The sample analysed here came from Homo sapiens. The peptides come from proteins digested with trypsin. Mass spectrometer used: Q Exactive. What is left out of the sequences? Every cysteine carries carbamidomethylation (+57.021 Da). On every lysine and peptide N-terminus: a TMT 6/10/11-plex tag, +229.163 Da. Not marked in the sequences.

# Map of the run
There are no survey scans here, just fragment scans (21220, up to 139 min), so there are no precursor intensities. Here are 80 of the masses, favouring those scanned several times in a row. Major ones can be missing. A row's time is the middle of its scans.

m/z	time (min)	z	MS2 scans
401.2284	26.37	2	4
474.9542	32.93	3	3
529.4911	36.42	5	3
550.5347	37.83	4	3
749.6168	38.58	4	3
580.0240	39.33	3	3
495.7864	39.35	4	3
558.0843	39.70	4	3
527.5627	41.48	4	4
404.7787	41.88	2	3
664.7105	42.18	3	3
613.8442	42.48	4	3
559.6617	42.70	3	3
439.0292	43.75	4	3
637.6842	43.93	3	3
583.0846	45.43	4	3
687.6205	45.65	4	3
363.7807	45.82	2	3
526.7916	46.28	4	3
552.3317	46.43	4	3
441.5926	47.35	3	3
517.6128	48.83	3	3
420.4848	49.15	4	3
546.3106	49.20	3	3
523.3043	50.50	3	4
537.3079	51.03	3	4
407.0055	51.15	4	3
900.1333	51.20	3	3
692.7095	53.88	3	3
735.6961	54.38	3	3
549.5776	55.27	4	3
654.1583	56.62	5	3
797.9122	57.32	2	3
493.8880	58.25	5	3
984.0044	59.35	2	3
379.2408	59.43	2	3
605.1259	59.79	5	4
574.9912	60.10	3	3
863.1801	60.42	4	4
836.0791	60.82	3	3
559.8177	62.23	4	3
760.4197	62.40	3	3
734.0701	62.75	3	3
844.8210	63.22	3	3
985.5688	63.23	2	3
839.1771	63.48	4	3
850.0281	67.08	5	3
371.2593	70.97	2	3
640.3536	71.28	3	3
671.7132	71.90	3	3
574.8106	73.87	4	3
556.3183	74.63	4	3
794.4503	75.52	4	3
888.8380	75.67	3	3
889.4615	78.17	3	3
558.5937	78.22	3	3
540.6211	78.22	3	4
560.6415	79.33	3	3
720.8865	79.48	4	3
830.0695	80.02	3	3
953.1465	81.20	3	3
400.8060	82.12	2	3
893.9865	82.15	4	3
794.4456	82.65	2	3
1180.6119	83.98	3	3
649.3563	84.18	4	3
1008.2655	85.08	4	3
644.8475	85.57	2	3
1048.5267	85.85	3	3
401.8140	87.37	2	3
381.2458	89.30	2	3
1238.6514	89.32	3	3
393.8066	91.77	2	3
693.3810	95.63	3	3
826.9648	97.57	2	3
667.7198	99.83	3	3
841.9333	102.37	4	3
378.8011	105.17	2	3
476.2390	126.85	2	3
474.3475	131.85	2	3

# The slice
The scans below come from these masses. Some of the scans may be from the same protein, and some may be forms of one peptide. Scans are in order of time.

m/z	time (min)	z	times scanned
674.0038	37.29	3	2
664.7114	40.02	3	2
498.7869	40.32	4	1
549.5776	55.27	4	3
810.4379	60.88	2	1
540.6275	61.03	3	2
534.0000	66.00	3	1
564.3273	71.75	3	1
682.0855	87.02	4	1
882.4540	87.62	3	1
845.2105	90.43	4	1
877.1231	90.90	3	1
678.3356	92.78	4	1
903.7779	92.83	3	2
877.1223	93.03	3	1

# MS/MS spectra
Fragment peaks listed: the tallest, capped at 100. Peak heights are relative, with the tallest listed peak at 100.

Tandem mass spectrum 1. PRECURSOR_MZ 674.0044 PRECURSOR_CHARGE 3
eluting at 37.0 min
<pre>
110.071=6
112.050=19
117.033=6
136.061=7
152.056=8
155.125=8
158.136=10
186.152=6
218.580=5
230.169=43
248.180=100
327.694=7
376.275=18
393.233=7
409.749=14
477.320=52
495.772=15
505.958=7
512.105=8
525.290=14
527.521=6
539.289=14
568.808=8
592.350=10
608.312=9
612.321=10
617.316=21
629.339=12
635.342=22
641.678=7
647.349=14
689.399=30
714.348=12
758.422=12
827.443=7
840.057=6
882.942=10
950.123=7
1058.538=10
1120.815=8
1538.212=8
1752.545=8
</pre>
Ion assignments: no ion series assigned
Ranked matches: unknown

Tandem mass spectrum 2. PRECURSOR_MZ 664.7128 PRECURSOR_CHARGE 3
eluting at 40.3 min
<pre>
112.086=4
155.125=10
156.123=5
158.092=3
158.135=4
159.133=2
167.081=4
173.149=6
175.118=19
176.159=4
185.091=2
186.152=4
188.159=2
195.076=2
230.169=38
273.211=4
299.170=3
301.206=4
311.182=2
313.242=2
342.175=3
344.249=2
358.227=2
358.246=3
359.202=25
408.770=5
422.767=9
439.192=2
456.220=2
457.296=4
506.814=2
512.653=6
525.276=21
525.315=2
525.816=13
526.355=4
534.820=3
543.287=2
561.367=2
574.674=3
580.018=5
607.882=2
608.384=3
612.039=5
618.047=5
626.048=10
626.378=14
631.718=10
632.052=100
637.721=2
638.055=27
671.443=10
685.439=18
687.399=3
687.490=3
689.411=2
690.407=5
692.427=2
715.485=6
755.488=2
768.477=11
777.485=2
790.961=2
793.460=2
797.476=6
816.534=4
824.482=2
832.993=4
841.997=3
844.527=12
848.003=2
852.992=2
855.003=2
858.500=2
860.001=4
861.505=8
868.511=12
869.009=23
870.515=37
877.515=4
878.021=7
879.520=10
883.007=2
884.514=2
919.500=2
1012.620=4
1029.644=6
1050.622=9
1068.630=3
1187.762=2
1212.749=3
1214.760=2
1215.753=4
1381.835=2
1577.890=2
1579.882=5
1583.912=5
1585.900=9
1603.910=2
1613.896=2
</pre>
Ion assignments: 175.118: y1 +R | 359.202: y3 +PS | 301.206: b1 +A | 358.227: b2 +G | 715.485: b3 +K | 358.246: b3^2+ | 844.527: b4 +E | 422.767: b4^2+ | 1012.620: b6 +PA | 506.814: b6^2+ | 685.439: b7^2+ +K | 158.092: y1-NH3 | 342.175: y3-NH3 | 525.276: y5-H3PO4 | 1050.622: y8-H3PO4 | 525.816: y8-H3PO4^2+ | 797.476: y11-H3PO4^2+ | 768.477: b9-H3PO4^2+ | 273.211: a1 | 687.490: a3 | 816.534: a4 | 632.052: precursor-H3PO4^3+ | 526.355: int. PAK | 112.086: imm. R-NH3 | 230.169: intact tag
Ranked matches: {"AGKEPAKPS[Phospho]PSR": 0.99}
From: RalA-binding protein 1 (RALBP1, Q15311)

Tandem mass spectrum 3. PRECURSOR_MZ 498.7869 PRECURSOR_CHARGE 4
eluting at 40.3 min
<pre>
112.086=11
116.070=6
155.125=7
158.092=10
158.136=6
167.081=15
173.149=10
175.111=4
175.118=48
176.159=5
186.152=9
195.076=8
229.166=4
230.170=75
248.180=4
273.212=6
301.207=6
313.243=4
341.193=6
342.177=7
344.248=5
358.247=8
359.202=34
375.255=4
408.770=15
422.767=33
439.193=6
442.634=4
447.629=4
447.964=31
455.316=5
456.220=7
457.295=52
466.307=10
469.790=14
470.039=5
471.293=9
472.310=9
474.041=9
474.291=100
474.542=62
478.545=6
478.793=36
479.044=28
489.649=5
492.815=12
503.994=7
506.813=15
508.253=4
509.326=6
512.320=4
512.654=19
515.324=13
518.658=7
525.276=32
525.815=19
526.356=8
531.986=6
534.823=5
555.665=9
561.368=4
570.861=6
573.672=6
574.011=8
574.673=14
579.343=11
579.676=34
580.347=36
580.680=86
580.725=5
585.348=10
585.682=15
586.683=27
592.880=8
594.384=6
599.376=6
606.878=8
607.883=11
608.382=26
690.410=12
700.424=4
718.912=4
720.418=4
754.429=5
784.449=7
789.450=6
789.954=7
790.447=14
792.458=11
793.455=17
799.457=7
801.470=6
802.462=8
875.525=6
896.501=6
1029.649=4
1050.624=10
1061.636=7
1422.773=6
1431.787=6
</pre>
The same neutral mass as scan 2, in a different charge state and at about the same time. Recurring here: that scan's b1, b3^2+, b4^2+, b6^2+, y1 and y3.
Ion assignments: 175.118: y1 +R | 359.202: y3 +PS | 301.207: b1 +A | 358.247: b3^2+ +GK | 422.767: b4^2+ +E | 471.293: b5^2+ +P | 506.813: b6^2+ +A | 457.295: b7^3+ +K | 489.649: b8^3+ +P | 158.092: y1-NH3 | 341.193: y3-H2O | 342.177: y3-NH3 | 525.276: y5-H3PO4 | 1050.624: y8-H3PO4 | 525.815: y8-H3PO4^2+ | 273.212: a1 | 474.291: precursor-H3PO4^4+ | 526.356: int. PAK | 112.086: imm. R-NH3 | 230.170: intact tag | 474.542: precursor-H3PO4^4+ iso1
Ranked matches: {"AGKEPAKPS[Phospho]PSR": 0.99}
From: RalA-binding protein 1 (RALBP1, Q15311)

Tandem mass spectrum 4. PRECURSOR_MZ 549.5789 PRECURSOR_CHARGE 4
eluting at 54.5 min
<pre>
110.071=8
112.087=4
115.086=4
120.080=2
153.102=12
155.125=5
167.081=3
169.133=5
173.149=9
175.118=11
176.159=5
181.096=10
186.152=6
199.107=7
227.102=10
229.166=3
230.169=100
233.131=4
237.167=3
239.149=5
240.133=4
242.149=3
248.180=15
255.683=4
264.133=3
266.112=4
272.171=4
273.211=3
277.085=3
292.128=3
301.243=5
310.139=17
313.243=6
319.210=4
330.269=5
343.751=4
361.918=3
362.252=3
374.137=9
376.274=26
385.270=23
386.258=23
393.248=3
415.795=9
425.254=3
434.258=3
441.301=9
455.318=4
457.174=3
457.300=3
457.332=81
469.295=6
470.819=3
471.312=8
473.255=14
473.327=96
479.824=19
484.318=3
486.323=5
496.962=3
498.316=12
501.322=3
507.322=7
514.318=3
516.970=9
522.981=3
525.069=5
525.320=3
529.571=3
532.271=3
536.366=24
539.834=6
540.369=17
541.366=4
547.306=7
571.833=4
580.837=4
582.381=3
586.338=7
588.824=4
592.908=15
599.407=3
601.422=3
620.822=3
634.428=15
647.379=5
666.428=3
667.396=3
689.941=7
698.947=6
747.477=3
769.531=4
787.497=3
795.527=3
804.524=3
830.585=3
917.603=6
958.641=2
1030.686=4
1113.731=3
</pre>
Ion assignments: 376.274: y1 +K | 473.327: y2 +P | 237.167: y2^2+ | 830.585: y3 +K | 415.795: y3^2+ | 455.318: y2-H2O | 230.169: intact tag
Ranked matches: {"S[Phospho]KS[Phospho]KSKPK": 0.20, "S[Phospho]KSKS[Phospho]KPK": 0.10, "SKS[Phospho]KS[Phospho]KPK": 0.05, "another sequence or form": 0.65}
From: Serine/arginine-rich splicing factor 6 (SRSF6, Q13247), if the peptide is right

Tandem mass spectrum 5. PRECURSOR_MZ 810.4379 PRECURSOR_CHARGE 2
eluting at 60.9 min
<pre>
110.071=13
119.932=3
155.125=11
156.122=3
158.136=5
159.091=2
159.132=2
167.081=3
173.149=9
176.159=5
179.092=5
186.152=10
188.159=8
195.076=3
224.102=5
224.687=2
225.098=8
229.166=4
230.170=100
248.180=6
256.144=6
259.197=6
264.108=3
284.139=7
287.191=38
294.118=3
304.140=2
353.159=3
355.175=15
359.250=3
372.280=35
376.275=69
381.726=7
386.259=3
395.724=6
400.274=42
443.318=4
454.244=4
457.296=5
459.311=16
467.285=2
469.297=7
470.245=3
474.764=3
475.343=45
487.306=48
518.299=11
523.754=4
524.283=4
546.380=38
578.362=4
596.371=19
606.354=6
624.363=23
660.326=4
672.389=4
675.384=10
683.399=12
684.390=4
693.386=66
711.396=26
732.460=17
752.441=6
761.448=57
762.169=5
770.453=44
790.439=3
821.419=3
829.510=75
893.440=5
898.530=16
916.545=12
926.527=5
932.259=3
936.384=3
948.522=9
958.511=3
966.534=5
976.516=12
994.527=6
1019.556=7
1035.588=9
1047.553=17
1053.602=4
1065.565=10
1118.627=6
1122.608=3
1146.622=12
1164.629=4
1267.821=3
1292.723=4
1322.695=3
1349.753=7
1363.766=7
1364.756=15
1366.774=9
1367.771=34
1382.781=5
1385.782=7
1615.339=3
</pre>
Ion assignments: 376.275: y1 +K | 475.343: y2 +V | 546.380: y3 +A | 732.460: y4 +W | 829.510: y5 +P | 287.191: b1 +G | 400.274: b2 +L | 487.306: b3 +S | 624.363: b4 +H | 359.250: y1-NH3 | 898.530: y6-H3PO4 | 1035.588: y7-H3PO4 | 518.299: y7-H3PO4^2+ | 469.297: b3-H2O | 606.354: b4-H2O | 693.386: b5-H3PO4 | 790.439: b6-H3PO4 | 395.724: b6-H3PO4^2+ | 976.516: b7-H3PO4 | 1047.553: b8-H3PO4 | 524.283: b8-H3PO4^2+ | 1146.622: b9-H3PO4 | 259.197: a1 | 372.280: a2 | 459.311: a3 | 596.371: a4 | 761.448: precursor-H3PO4^2+ | 225.098: int. SH | 256.144: int. PW-CO | 284.139: int. PW | 355.175: int. PWA | 454.244: int. PWAV | 110.071: imm. H | 159.091: imm. W | 230.170: intact tag
Ranked matches: {"GLSHS[Phospho]PWAVK": 0.99}
From: Lymphokine-activated killer T-cell-originated protein kinase (PBK, Q96KB5)

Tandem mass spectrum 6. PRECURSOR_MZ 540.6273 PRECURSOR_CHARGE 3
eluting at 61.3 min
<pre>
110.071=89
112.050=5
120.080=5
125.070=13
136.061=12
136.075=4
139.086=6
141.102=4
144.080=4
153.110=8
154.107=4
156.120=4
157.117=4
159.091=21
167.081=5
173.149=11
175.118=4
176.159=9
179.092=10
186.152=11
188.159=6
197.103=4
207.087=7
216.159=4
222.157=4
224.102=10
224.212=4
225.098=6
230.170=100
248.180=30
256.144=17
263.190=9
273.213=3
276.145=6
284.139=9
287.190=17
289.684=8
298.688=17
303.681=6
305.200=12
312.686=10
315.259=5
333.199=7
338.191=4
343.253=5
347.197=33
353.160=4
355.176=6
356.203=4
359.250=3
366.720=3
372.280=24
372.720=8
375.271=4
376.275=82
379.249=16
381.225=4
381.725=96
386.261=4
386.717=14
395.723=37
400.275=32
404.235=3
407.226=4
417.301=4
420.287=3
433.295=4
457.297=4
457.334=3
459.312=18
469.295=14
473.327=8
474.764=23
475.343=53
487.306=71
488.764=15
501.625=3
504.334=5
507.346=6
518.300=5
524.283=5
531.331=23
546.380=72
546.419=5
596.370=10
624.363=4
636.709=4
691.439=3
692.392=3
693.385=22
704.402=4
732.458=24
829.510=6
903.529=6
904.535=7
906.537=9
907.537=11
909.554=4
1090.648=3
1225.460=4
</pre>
The same neutral mass as scan 5, at another charge and at about the same time. The peaks in common include that scan's b2, b3, b4, y1, y2, y3, y4 and y5.
Ion assignments: 376.275: y1 +K | 475.343: y2 +V | 546.380: y3 +A | 732.458: y4 +W | 829.510: y5 +P | 287.190: b1 +G | 400.275: b2 +L | 487.306: b3 +S | 624.363: b4 +H | 312.686: b4^2+ | 359.250: y1-NH3 | 457.334: y2-H2O | 518.300: y7-H3PO4^2+ | 469.295: b3-H2O | 303.681: b4-H2O^2+ | 693.385: b5-H3PO4 | 347.197: b5-H3PO4^2+ | 395.723: b6-H3PO4^2+ | 488.764: b7-H3PO4^2+ | 524.283: b8-H3PO4^2+ | 372.280: a2 | 459.312: a3 | 596.370: a4 | 197.103: int. SH-CO | 207.087: int. SH-H2O | 225.098: int. SH | 256.144: int. PW-CO | 284.139: int. PW | 355.176: int. PWA | 110.071: imm. H | 159.091: imm. W | 230.170: intact tag
Ranked matches: {"GLSHS[Phospho]PWAVK": 0.99}
From: Lymphokine-activated killer T-cell-originated protein kinase (PBK, Q96KB5)

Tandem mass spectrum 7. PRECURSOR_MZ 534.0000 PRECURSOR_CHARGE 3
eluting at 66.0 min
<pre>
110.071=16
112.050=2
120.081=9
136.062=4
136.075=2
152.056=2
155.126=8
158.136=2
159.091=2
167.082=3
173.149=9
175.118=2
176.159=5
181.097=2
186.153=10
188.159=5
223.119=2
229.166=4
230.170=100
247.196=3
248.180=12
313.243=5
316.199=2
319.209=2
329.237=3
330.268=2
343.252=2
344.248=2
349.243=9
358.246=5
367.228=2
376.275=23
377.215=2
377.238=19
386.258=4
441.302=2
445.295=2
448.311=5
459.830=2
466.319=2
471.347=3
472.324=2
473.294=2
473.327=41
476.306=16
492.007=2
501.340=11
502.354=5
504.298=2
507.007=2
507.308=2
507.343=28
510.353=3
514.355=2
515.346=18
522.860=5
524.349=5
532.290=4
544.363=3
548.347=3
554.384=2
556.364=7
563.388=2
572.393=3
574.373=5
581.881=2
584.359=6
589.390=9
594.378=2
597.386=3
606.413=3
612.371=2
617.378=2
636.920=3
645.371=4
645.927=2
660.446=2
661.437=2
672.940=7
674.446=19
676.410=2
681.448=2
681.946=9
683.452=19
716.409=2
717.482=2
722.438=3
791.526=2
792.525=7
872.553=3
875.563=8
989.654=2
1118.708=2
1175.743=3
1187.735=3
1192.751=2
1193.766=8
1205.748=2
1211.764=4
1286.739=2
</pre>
Ion assignments: 376.275: y1 +K | 473.327: y2 +P | 377.238: b1 +F | 476.306: b2 +V | 589.390: b3 +L | 556.364: y3-H3PO4 | 1205.748: y6-H2O | 563.388: y6-H3PO4^2+ | 515.346: b5-H3PO4^2+ | 349.243: a1 | 448.311: a2 | 501.340: precursor-H3PO4^3+ | 120.081: imm. F | 230.170: intact tag
Ranked matches: {"FVLKT[Phospho]PK": 0.99}
From: Histidine--tRNA ligase, cytoplasmic (HARS1, P12081)

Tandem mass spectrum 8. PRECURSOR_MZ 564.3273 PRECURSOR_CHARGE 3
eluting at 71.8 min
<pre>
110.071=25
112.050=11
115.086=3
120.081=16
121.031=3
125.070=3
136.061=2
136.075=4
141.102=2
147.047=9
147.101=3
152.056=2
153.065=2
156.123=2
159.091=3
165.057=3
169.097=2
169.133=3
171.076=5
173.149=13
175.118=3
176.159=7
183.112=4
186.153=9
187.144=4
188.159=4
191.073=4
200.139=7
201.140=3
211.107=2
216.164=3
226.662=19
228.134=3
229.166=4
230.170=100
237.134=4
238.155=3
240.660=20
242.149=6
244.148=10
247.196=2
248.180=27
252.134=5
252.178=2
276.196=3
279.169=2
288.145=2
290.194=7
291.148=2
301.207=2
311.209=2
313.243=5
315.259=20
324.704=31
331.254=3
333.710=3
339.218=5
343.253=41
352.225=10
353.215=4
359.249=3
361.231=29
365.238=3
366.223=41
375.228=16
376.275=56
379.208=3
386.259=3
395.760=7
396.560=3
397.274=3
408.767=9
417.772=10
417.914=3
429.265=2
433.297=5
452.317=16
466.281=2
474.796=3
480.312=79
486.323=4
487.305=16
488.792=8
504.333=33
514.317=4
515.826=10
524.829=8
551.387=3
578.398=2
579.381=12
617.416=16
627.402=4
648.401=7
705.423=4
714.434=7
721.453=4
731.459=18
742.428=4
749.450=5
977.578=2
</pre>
Ion assignments: 376.275: y1 +K | 504.333: y2 +Q | 617.416: y3 +L | 731.459: y4 +N | 343.253: b1 +L | 480.312: b2 +H | 240.660: b2^2+ | 579.381: b3 +V | 290.194: b3^2+ | 359.249: y1-NH3 | 486.323: y2-H2O | 487.305: y2-NH3 | 714.434: y4-NH3 | 648.401: b4-H3PO4 | 324.704: b4-H3PO4^2+ | 749.450: b5-H3PO4 | 375.228: b5-H3PO4^2+ | 488.792: b7-H3PO4^2+ | 315.259: a1 | 452.317: a2 | 551.387: a3 | 200.139: int. IN-CO | 228.134: int. IN | 237.134: int. HV | 242.149: int. LQ | 110.071: imm. H | 230.170: intact tag
Ranked matches: {"LHVS[Phospho]TINLQK": 0.85, "LHVST[Phospho]INLQK": 0.15}
From: Serine/threonine-protein kinase mTOR (MTOR, P42345)

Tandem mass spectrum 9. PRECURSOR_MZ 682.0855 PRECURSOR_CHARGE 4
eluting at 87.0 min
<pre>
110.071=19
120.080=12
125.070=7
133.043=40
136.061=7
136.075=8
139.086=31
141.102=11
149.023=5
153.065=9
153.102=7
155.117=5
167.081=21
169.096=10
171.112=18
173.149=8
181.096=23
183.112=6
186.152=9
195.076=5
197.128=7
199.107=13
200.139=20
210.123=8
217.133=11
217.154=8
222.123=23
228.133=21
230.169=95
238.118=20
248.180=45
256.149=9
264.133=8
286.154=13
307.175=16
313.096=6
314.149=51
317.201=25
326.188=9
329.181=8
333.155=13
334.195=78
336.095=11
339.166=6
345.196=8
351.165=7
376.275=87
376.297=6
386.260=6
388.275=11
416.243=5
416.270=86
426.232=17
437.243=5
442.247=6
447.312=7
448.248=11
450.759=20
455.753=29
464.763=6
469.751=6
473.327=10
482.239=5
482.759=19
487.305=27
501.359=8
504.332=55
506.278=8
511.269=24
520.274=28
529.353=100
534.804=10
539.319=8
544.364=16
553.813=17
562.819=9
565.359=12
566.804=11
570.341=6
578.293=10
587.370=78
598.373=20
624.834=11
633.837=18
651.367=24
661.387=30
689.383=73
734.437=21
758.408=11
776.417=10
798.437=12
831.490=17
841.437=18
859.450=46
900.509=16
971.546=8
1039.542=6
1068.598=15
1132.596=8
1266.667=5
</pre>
Ion assignments: 376.275: y1 +K | 504.332: y2 +Q | 651.367: y3 +M[Oxidation] | 326.188: y3^2+ | 798.437: y4 +F | 448.248: y5^2+ +P | 317.201: b1 +S | 416.270: b2 +V | 529.353: b3 +L | 689.383: b4 +C | 776.417: b5 +S | 487.305: y2-NH3 | 587.370: y3-CH4SO | 734.437: y4-CH4SO | 831.490: y5-CH4SO | 482.759: y6-H3PO4^2+ | 1132.596: y8-H3PO4 | 566.804: y8-H3PO4^2+ | 758.408: b5-H2O | 859.450: b6-H3PO4 | 388.275: a2 | 501.359: a3 | 661.387: a4 | 329.181: int. TIN | 336.095: int. PAS[Phospho] | 426.232: int. PTIN | 539.319: int. PTINI | 120.080: imm. F | 133.043: imm. C(cam) | 230.169: intact tag
Ranked matches: {"SVLCST[Phospho]PTINIPAS[Phospho]PFM[Oxidation]QK": 0.90, "SVLCSTPT[Phospho]INIPAS[Phospho]PFM[Oxidation]QK": 0.05}
From: Lymphokine-activated killer T-cell-originated protein kinase (PBK, Q96KB5)

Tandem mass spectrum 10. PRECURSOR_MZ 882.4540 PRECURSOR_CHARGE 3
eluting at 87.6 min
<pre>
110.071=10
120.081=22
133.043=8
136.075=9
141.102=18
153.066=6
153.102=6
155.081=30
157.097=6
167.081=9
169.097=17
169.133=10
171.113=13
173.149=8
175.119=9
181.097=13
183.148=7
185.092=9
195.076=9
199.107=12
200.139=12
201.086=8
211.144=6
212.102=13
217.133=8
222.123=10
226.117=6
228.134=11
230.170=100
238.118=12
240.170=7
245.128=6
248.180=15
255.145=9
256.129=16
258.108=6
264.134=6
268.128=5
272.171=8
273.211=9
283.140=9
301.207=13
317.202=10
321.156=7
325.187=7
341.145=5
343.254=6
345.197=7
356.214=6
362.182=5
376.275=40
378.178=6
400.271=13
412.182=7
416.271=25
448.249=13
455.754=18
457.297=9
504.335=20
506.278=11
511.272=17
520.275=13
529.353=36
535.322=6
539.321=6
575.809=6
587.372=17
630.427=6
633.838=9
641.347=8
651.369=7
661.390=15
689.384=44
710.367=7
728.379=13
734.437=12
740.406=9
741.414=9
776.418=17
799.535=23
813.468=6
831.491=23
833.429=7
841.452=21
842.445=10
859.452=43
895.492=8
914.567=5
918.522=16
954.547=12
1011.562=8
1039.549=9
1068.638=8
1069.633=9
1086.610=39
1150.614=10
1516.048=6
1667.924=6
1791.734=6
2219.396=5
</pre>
Compared with scan 9, the neutral mass is about 79.97 Da lighter. Shared peaks include scan 9's b2, b3, b4, b5, y1, y2, y3 and y5^2+.
Ion assignments: 376.275: y1 +K | 504.335: y2 +Q | 651.369: y3 +M[Oxidation] | 895.492: y5 +PF | 448.249: y5^2+ | 1150.614: y8 +PAS | 575.809: y8^2+ | 317.202: b1 +S | 416.271: b2 +V | 529.353: b3 +L | 689.384: b4 +C | 776.418: b5 +S | 587.372: y3-CH4SO | 734.437: y4-CH4SO | 831.491: y5-CH4SO | 918.522: y6-CH4SO | 1086.610: y8-CH4SO | 859.452: b6-H3PO4 | 661.390: a4 | 238.118: int. PAS-H2O | 256.129: int. PAS | 325.187: int. NIP | 539.321: int. PTINI | 120.081: imm. F | 133.043: imm. C(cam) | 230.170: intact tag
Ranked matches: {"SVLCST[Phospho]PTINIPASPFM[Oxidation]QK": 0.95}
From: Lymphokine-activated killer T-cell-originated protein kinase (PBK, Q96KB5)

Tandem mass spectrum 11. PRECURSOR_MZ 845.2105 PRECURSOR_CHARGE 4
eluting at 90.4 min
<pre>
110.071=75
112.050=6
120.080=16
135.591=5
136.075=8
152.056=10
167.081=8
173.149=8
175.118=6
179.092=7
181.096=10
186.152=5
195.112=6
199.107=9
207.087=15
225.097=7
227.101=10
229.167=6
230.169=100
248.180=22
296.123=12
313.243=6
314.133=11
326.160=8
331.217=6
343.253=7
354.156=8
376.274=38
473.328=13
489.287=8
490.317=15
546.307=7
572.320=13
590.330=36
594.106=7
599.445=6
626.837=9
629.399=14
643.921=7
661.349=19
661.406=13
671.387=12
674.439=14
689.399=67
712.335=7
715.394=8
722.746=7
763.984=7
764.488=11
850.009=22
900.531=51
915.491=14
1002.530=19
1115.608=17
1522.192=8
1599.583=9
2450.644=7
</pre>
Ion assignments: 376.274: y1 +K | 490.317: y2 +N | 674.439: y4 +AL | 900.531: y6 +PE | 629.399: y7^2+ +K | 763.984: y10^2+ +GLV | 850.009: y12^2+ +GD | 331.217: b1 +T | 489.287: b3 +GT | 590.330: b4 +T | 689.399: b5 +V | 915.491: b7 +PE | 1002.530: b8 +S | 1115.608: b9 +I | 626.837: b10^2+ +H | 572.320: b4-H2O | 671.387: b5-H2O | 661.349: b11-H3PO4^2+ | 661.406: a5 | 199.107: int. PE-CO | 227.101: int. PE | 296.123: int. PES-H2O | 314.133: int. PES | 110.071: imm. H | 120.080: imm. F | 230.169: intact tag | 764.488: y10^2+ iso1
Ranked matches: {"TGTTVPESIHS[Phospho]FIGDGLVKPEALNK": 0.99}
From: Serine/threonine-protein kinase mTOR (MTOR, P42345)

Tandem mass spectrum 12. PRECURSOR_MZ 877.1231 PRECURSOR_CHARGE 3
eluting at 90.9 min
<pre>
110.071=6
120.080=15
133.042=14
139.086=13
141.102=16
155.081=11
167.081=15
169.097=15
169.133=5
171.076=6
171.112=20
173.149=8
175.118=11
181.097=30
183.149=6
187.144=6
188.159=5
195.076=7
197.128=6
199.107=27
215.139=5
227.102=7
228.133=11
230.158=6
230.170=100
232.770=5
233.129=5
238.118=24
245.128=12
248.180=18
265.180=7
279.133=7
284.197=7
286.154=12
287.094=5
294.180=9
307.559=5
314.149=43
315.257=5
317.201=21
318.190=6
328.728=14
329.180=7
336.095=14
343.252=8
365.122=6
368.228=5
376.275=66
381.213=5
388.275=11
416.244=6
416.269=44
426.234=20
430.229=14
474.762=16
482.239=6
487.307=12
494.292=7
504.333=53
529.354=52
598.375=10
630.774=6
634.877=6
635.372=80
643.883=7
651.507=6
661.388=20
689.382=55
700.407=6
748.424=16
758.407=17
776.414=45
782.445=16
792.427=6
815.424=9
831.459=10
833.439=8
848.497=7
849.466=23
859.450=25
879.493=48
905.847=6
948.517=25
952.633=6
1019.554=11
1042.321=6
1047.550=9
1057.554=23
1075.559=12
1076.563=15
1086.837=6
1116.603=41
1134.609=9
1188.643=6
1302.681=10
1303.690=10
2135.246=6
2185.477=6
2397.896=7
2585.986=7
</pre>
Relative to scan 10, this peptide measures about 15.99 Da lighter. Shared peaks include that scan's b1, b2, b3, b4, b5, y1 and y2. Shifted by that mass: scan 10's y3 to 635.372, y5 to 879.493.
Ion assignments: 376.275: y1 +K | 504.333: y2 +Q | 635.372: y3 +M | 318.190: y3^2+ | 782.445: y4 +F | 879.493: y5 +P | 317.201: b1 +S | 416.269: b2 +V | 529.354: b3 +L | 689.382: b4 +C | 776.414: b5 +S | 1075.559: b8 +TPT | 1188.643: b9 +I | 1302.681: b10 +N | 487.307: y2-NH3 | 948.517: y6-H3PO4 | 474.762: y6-H3PO4^2+ | 1019.554: y7-H3PO4 | 1116.603: y8-H3PO4 | 758.407: b5-H2O | 859.450: b6-H2O | 1057.554: b8-H2O | 388.275: a2 | 661.388: a4 | 748.424: a5 | 141.102: int. PA-CO | 169.097: int. PA | 171.112: int. TP-CO | 181.097: int. TP-H2O | 187.144: int. TI-CO | 197.128: int. TI-H2O | 199.107: int. TP | 215.139: int. TI | 228.133: int. IN | 245.128: int. PF | 329.180: int. TIN | 336.095: int. PAS[Phospho] | 426.234: int. PTIN | 120.080: imm. F | 133.042: imm. C(cam) | 230.170: intact tag | 1076.563: b8 iso1 | 1303.690: b10 iso1
Ranked matches: {"SVLCSTPTINIPAS[Phospho]PFMQK": 0.99}
From: Lymphokine-activated killer T-cell-originated protein kinase (PBK, Q96KB5)

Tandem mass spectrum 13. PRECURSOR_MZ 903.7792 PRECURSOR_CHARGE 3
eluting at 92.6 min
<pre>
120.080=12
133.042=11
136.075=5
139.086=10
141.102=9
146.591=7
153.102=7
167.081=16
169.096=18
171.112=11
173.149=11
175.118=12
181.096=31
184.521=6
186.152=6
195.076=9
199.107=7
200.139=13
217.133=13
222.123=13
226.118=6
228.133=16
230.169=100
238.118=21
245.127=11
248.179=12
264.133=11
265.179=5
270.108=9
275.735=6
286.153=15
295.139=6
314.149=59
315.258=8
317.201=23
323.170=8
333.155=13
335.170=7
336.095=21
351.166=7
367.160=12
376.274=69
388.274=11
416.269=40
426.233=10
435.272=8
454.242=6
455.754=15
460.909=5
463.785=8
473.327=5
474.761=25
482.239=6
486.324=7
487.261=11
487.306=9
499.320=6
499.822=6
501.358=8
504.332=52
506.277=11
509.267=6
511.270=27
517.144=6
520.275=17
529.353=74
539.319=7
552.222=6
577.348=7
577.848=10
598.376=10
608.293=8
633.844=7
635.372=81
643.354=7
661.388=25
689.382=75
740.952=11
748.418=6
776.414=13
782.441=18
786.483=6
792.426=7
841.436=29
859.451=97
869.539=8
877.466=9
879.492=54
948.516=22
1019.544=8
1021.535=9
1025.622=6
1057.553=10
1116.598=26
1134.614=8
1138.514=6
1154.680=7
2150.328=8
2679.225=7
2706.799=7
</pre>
Relative to scan 12, this peptide measures about 79.97 Da heavier. Shared peaks include that scan's b3, b4, b5, y1, y2, y3, y4 and y5.
Ion assignments: 376.274: y1 +K | 504.332: y2 +Q | 635.372: y3 +M | 782.441: y4 +F | 879.492: y5 +P | 317.201: b1 +S | 416.269: b2 +V | 529.353: b3 +L | 689.382: b4 +C | 776.414: b5 +S | 486.324: y2-H2O | 487.306: y2-NH3 | 948.516: y6-H3PO4 | 474.761: y6-H3PO4^2+ | 1019.544: y7-H3PO4 | 1116.598: y8-H3PO4 | 1138.514: y17-H2O^2+ | 859.451: b6-H3PO4 | 1057.553: b8-H3PO4 | 388.274: a2 | 501.358: a3 | 661.388: a4 | 748.418: a5 | 141.102: int. PA-CO | 169.096: int. PA | 171.112: int. PT-CO | 181.096: int. PT-H2O | 199.107: int. PT | 200.139: int. IN-CO | 217.133: int. PF-CO | 228.133: int. IN | 245.127: int. PF | 336.095: int. PAS[Phospho] | 426.233: int. PTIN | 539.319: int. PTINI | 120.080: imm. F | 133.042: imm. C(cam) | 230.169: intact tag
Ranked matches: {"SVLCST[Phospho]PTINIPAS[Phospho]PFMQK": 0.55, "SVLCSTPT[Phospho]INIPAS[Phospho]PFMQK": 0.45}
From: Lymphokine-activated killer T-cell-originated protein kinase (PBK, Q96KB5)

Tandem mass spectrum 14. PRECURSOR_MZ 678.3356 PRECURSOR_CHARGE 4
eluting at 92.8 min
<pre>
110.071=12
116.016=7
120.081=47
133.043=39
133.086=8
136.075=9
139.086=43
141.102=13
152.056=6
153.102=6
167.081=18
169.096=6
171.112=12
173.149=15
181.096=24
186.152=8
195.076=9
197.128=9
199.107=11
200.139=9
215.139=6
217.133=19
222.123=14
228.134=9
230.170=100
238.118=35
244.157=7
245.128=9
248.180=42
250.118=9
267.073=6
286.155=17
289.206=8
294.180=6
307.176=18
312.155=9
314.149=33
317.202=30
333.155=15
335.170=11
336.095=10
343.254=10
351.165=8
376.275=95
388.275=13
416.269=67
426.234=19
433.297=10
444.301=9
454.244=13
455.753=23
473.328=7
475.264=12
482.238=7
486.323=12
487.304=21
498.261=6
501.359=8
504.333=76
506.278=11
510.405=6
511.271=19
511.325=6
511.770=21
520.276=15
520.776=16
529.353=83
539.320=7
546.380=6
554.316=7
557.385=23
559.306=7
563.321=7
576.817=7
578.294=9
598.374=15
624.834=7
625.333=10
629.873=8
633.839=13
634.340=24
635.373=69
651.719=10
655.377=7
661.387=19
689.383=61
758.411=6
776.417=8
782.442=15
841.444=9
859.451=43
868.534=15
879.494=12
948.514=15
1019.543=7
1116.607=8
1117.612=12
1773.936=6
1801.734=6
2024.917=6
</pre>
Ion assignments: 376.275: y1 +K | 504.333: y2 +Q | 635.373: y3 +M | 782.442: y4 +F | 879.494: y5 +P | 317.202: b1 +S | 416.269: b2 +V | 529.353: b3 +L | 689.383: b4 +C | 776.417: b5 +S | 486.323: y2-H2O | 487.304: y2-NH3 | 244.157: y2-NH3^2+ | 948.514: y6-H3PO4 | 1019.543: y7-H3PO4 | 1116.607: y8-H3PO4 | 758.411: b5-H2O | 859.451: b6-H3PO4 | 289.206: a1 | 388.275: a2 | 501.359: a3 | 661.387: a4 | 336.095: int. PAS[Phospho] | 426.234: int. PTIN | 539.320: int. PTINI | 120.081: imm. F | 133.043: imm. C(cam) | 230.170: intact tag | 1117.612: y8-H3PO4 iso1
Ranked matches: {"SVLCST[Phospho]PTINIPAS[Phospho]PFMQK picked at isotope +1": 0.90, "SVLCSTPT[Phospho]INIPAS[Phospho]PFMQK picked at isotope +1": 0.05}
From: Lymphokine-activated killer T-cell-originated protein kinase (PBK, Q96KB5)

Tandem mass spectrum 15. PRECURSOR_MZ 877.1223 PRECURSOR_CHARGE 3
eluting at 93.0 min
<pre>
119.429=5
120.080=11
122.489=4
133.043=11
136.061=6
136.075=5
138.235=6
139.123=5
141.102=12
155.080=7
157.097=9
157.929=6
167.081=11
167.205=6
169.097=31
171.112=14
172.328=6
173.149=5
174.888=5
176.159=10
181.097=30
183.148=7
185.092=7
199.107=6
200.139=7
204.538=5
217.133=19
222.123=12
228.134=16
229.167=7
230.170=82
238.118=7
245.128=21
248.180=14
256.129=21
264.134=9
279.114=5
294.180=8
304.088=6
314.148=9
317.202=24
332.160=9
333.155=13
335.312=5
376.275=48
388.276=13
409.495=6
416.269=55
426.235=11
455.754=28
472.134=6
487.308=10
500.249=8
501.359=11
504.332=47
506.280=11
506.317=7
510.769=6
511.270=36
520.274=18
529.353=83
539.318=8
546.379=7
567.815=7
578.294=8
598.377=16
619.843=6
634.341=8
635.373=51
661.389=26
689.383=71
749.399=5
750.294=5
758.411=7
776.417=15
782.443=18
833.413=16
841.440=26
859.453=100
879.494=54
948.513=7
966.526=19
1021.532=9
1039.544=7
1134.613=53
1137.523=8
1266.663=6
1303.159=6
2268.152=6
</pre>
The same precursor as scan 12, but 2 min later. A modification may sit on another residue here, which would move the fragments between the two sites. Shared peaks include scan 12's b3, b4, b5, y1, y2, y3, y4 and y5.
Ion assignments: 376.275: y1 +K | 504.332: y2 +Q | 635.373: y3 +M | 782.443: y4 +F | 879.494: y5 +P | 966.526: y6 +S | 1134.613: y8 +PA | 567.815: y8^2+ | 317.202: b1 +S | 416.269: b2 +V | 529.353: b3 +L | 689.383: b4 +C | 776.417: b5 +S | 487.308: y2-NH3 | 948.513: y6-H2O | 510.769: y7-NH3^2+ | 758.411: b5-H2O | 859.453: b6-H3PO4 | 1137.523: b8-H2O | 388.276: a2 | 501.359: a3 | 661.389: a4 | 141.102: int. PA-CO | 157.097: int. SP-CO | 167.081: int. SP-H2O | 169.097: int. PA | 171.112: int. PT-CO | 181.097: int. PT-H2O | 185.092: int. SP | 199.107: int. PT | 200.139: int. IN-CO | 217.133: int. PF-CO | 228.134: int. IN | 238.118: int. PAS-H2O | 245.128: int. PF | 256.129: int. PAS | 279.114: int. FM | 314.148: int. SPF-H2O | 332.160: int. SPF | 426.235: int. PTIN | 500.249: int. PASPF | 539.318: int. PTINI | 120.080: imm. F | 133.043: imm. C(cam) | 230.170: intact tag
Ranked matches: {"SVLCST[Phospho]PTINIPASPFMQK": 0.95}
From: Lymphokine-activated killer T-cell-originated protein kinase (PBK, Q96KB5)

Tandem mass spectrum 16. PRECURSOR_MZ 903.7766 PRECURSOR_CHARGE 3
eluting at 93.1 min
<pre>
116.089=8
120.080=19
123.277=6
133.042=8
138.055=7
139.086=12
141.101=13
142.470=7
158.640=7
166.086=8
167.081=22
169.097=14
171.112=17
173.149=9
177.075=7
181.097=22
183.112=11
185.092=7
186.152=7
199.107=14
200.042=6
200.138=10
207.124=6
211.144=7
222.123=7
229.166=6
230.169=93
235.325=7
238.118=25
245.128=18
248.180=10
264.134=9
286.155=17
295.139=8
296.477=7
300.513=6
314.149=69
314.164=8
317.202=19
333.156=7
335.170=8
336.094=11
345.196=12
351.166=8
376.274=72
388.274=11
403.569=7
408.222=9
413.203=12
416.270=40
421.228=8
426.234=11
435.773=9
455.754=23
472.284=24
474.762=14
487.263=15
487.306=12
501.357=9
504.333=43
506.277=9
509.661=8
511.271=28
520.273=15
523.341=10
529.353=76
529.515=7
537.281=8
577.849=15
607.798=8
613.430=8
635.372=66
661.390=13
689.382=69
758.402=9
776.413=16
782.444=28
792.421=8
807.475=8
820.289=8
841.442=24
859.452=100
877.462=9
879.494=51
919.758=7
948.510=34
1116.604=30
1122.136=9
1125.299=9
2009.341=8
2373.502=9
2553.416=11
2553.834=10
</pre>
Compared with scan 12, the neutral mass is about 79.96 Da heavier. Recurring here: that scan's b3, b4, b5, y1, y2, y3, y4 and y5.
Ion assignments: 376.274: y1 +K | 504.333: y2 +Q | 635.372: y3 +M | 782.444: y4 +F | 879.494: y5 +P | 607.798: y8^2+ +PAS[Phospho] | 317.202: b1 +S | 416.270: b2 +V | 529.353: b3 +L | 689.382: b4 +C | 776.413: b5 +S | 877.462: b6 +T | 487.306: y2-NH3 | 948.510: y6-H3PO4 | 474.762: y6-H3PO4^2+ | 1116.604: y8-H3PO4 | 758.402: b5-H2O | 859.452: b6-H2O | 388.274: a2 | 501.357: a3 | 661.390: a4 | 141.101: int. PA-CO | 169.097: int. PA | 171.112: int. TP-CO | 181.097: int. TP-H2O | 199.107: int. TP | 211.144: int. IP | 245.128: int. PF | 336.094: int. PAS[Phospho] | 120.080: imm. F | 133.042: imm. C(cam) | 230.169: intact tag
Ranked matches: {"SVLCSTPT[Phospho]INIPAS[Phospho]PFMQK": 0.65, "SVLCST[Phospho]PTINIPAS[Phospho]PFMQK": 0.35}
From: Lymphokine-activated killer T-cell-originated protein kinase (PBK, Q96KB5)

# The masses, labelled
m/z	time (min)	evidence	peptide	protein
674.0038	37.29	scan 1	unlabelled	-
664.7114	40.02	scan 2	AGKEPAKPS[Phospho]PSR	RALBP1
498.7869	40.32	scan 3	AGKEPAKPS[Phospho]PSR	RALBP1
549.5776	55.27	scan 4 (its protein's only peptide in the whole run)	S[Phospho]KS[Phospho]KSKPK (only a guess)	SRSF6, if the peptide is right (rests on one peptide)
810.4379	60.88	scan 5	GLSHS[Phospho]PWAVK	PBK
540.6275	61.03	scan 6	GLSHS[Phospho]PWAVK	PBK
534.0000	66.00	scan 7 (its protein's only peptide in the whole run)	FVLKT[Phospho]PK	HARS1 (rests on one peptide)
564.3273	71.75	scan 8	LHVS[Phospho]TINLQK (site uncertain)	MTOR
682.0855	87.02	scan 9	SVLCST[Phospho]PTINIPAS[Phospho]PFM[Oxidation]QK (site uncertain)	PBK
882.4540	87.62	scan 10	SVLCST[Phospho]PTINIPASPFM[Oxidation]QK	PBK
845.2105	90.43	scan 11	TGTTVPESIHS[Phospho]FIGDGLVKPEALNK	MTOR
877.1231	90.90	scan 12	SVLCSTPTINIPAS[Phospho]PFMQK	PBK
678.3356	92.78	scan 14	SVLCST[Phospho]PTINIPAS[Phospho]PFMQK picked at isotope +1 (site uncertain)	PBK
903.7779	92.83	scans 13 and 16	SVLCSTPT[Phospho]INIPAS[Phospho]PFMQK (site uncertain)	PBK
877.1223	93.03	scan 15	SVLCST[Phospho]PTINIPASPFMQK	PBK

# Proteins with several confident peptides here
- Scans 5, 6, 9, 10, 12, 13, 14, 15 and 16: 2 peptides of Lymphokine-activated killer T-cell-originated protein kinase (PBK, Q96KB5). These scans cover residues 19-37 and 55-64 of its 322 residues.
- Scans 8 and 11: 2 peptides of Serine/threonine-protein kinase mTOR (MTOR, P42345). These scans cover residues 1258-1267 and 2471-2495 of its 2549 residues.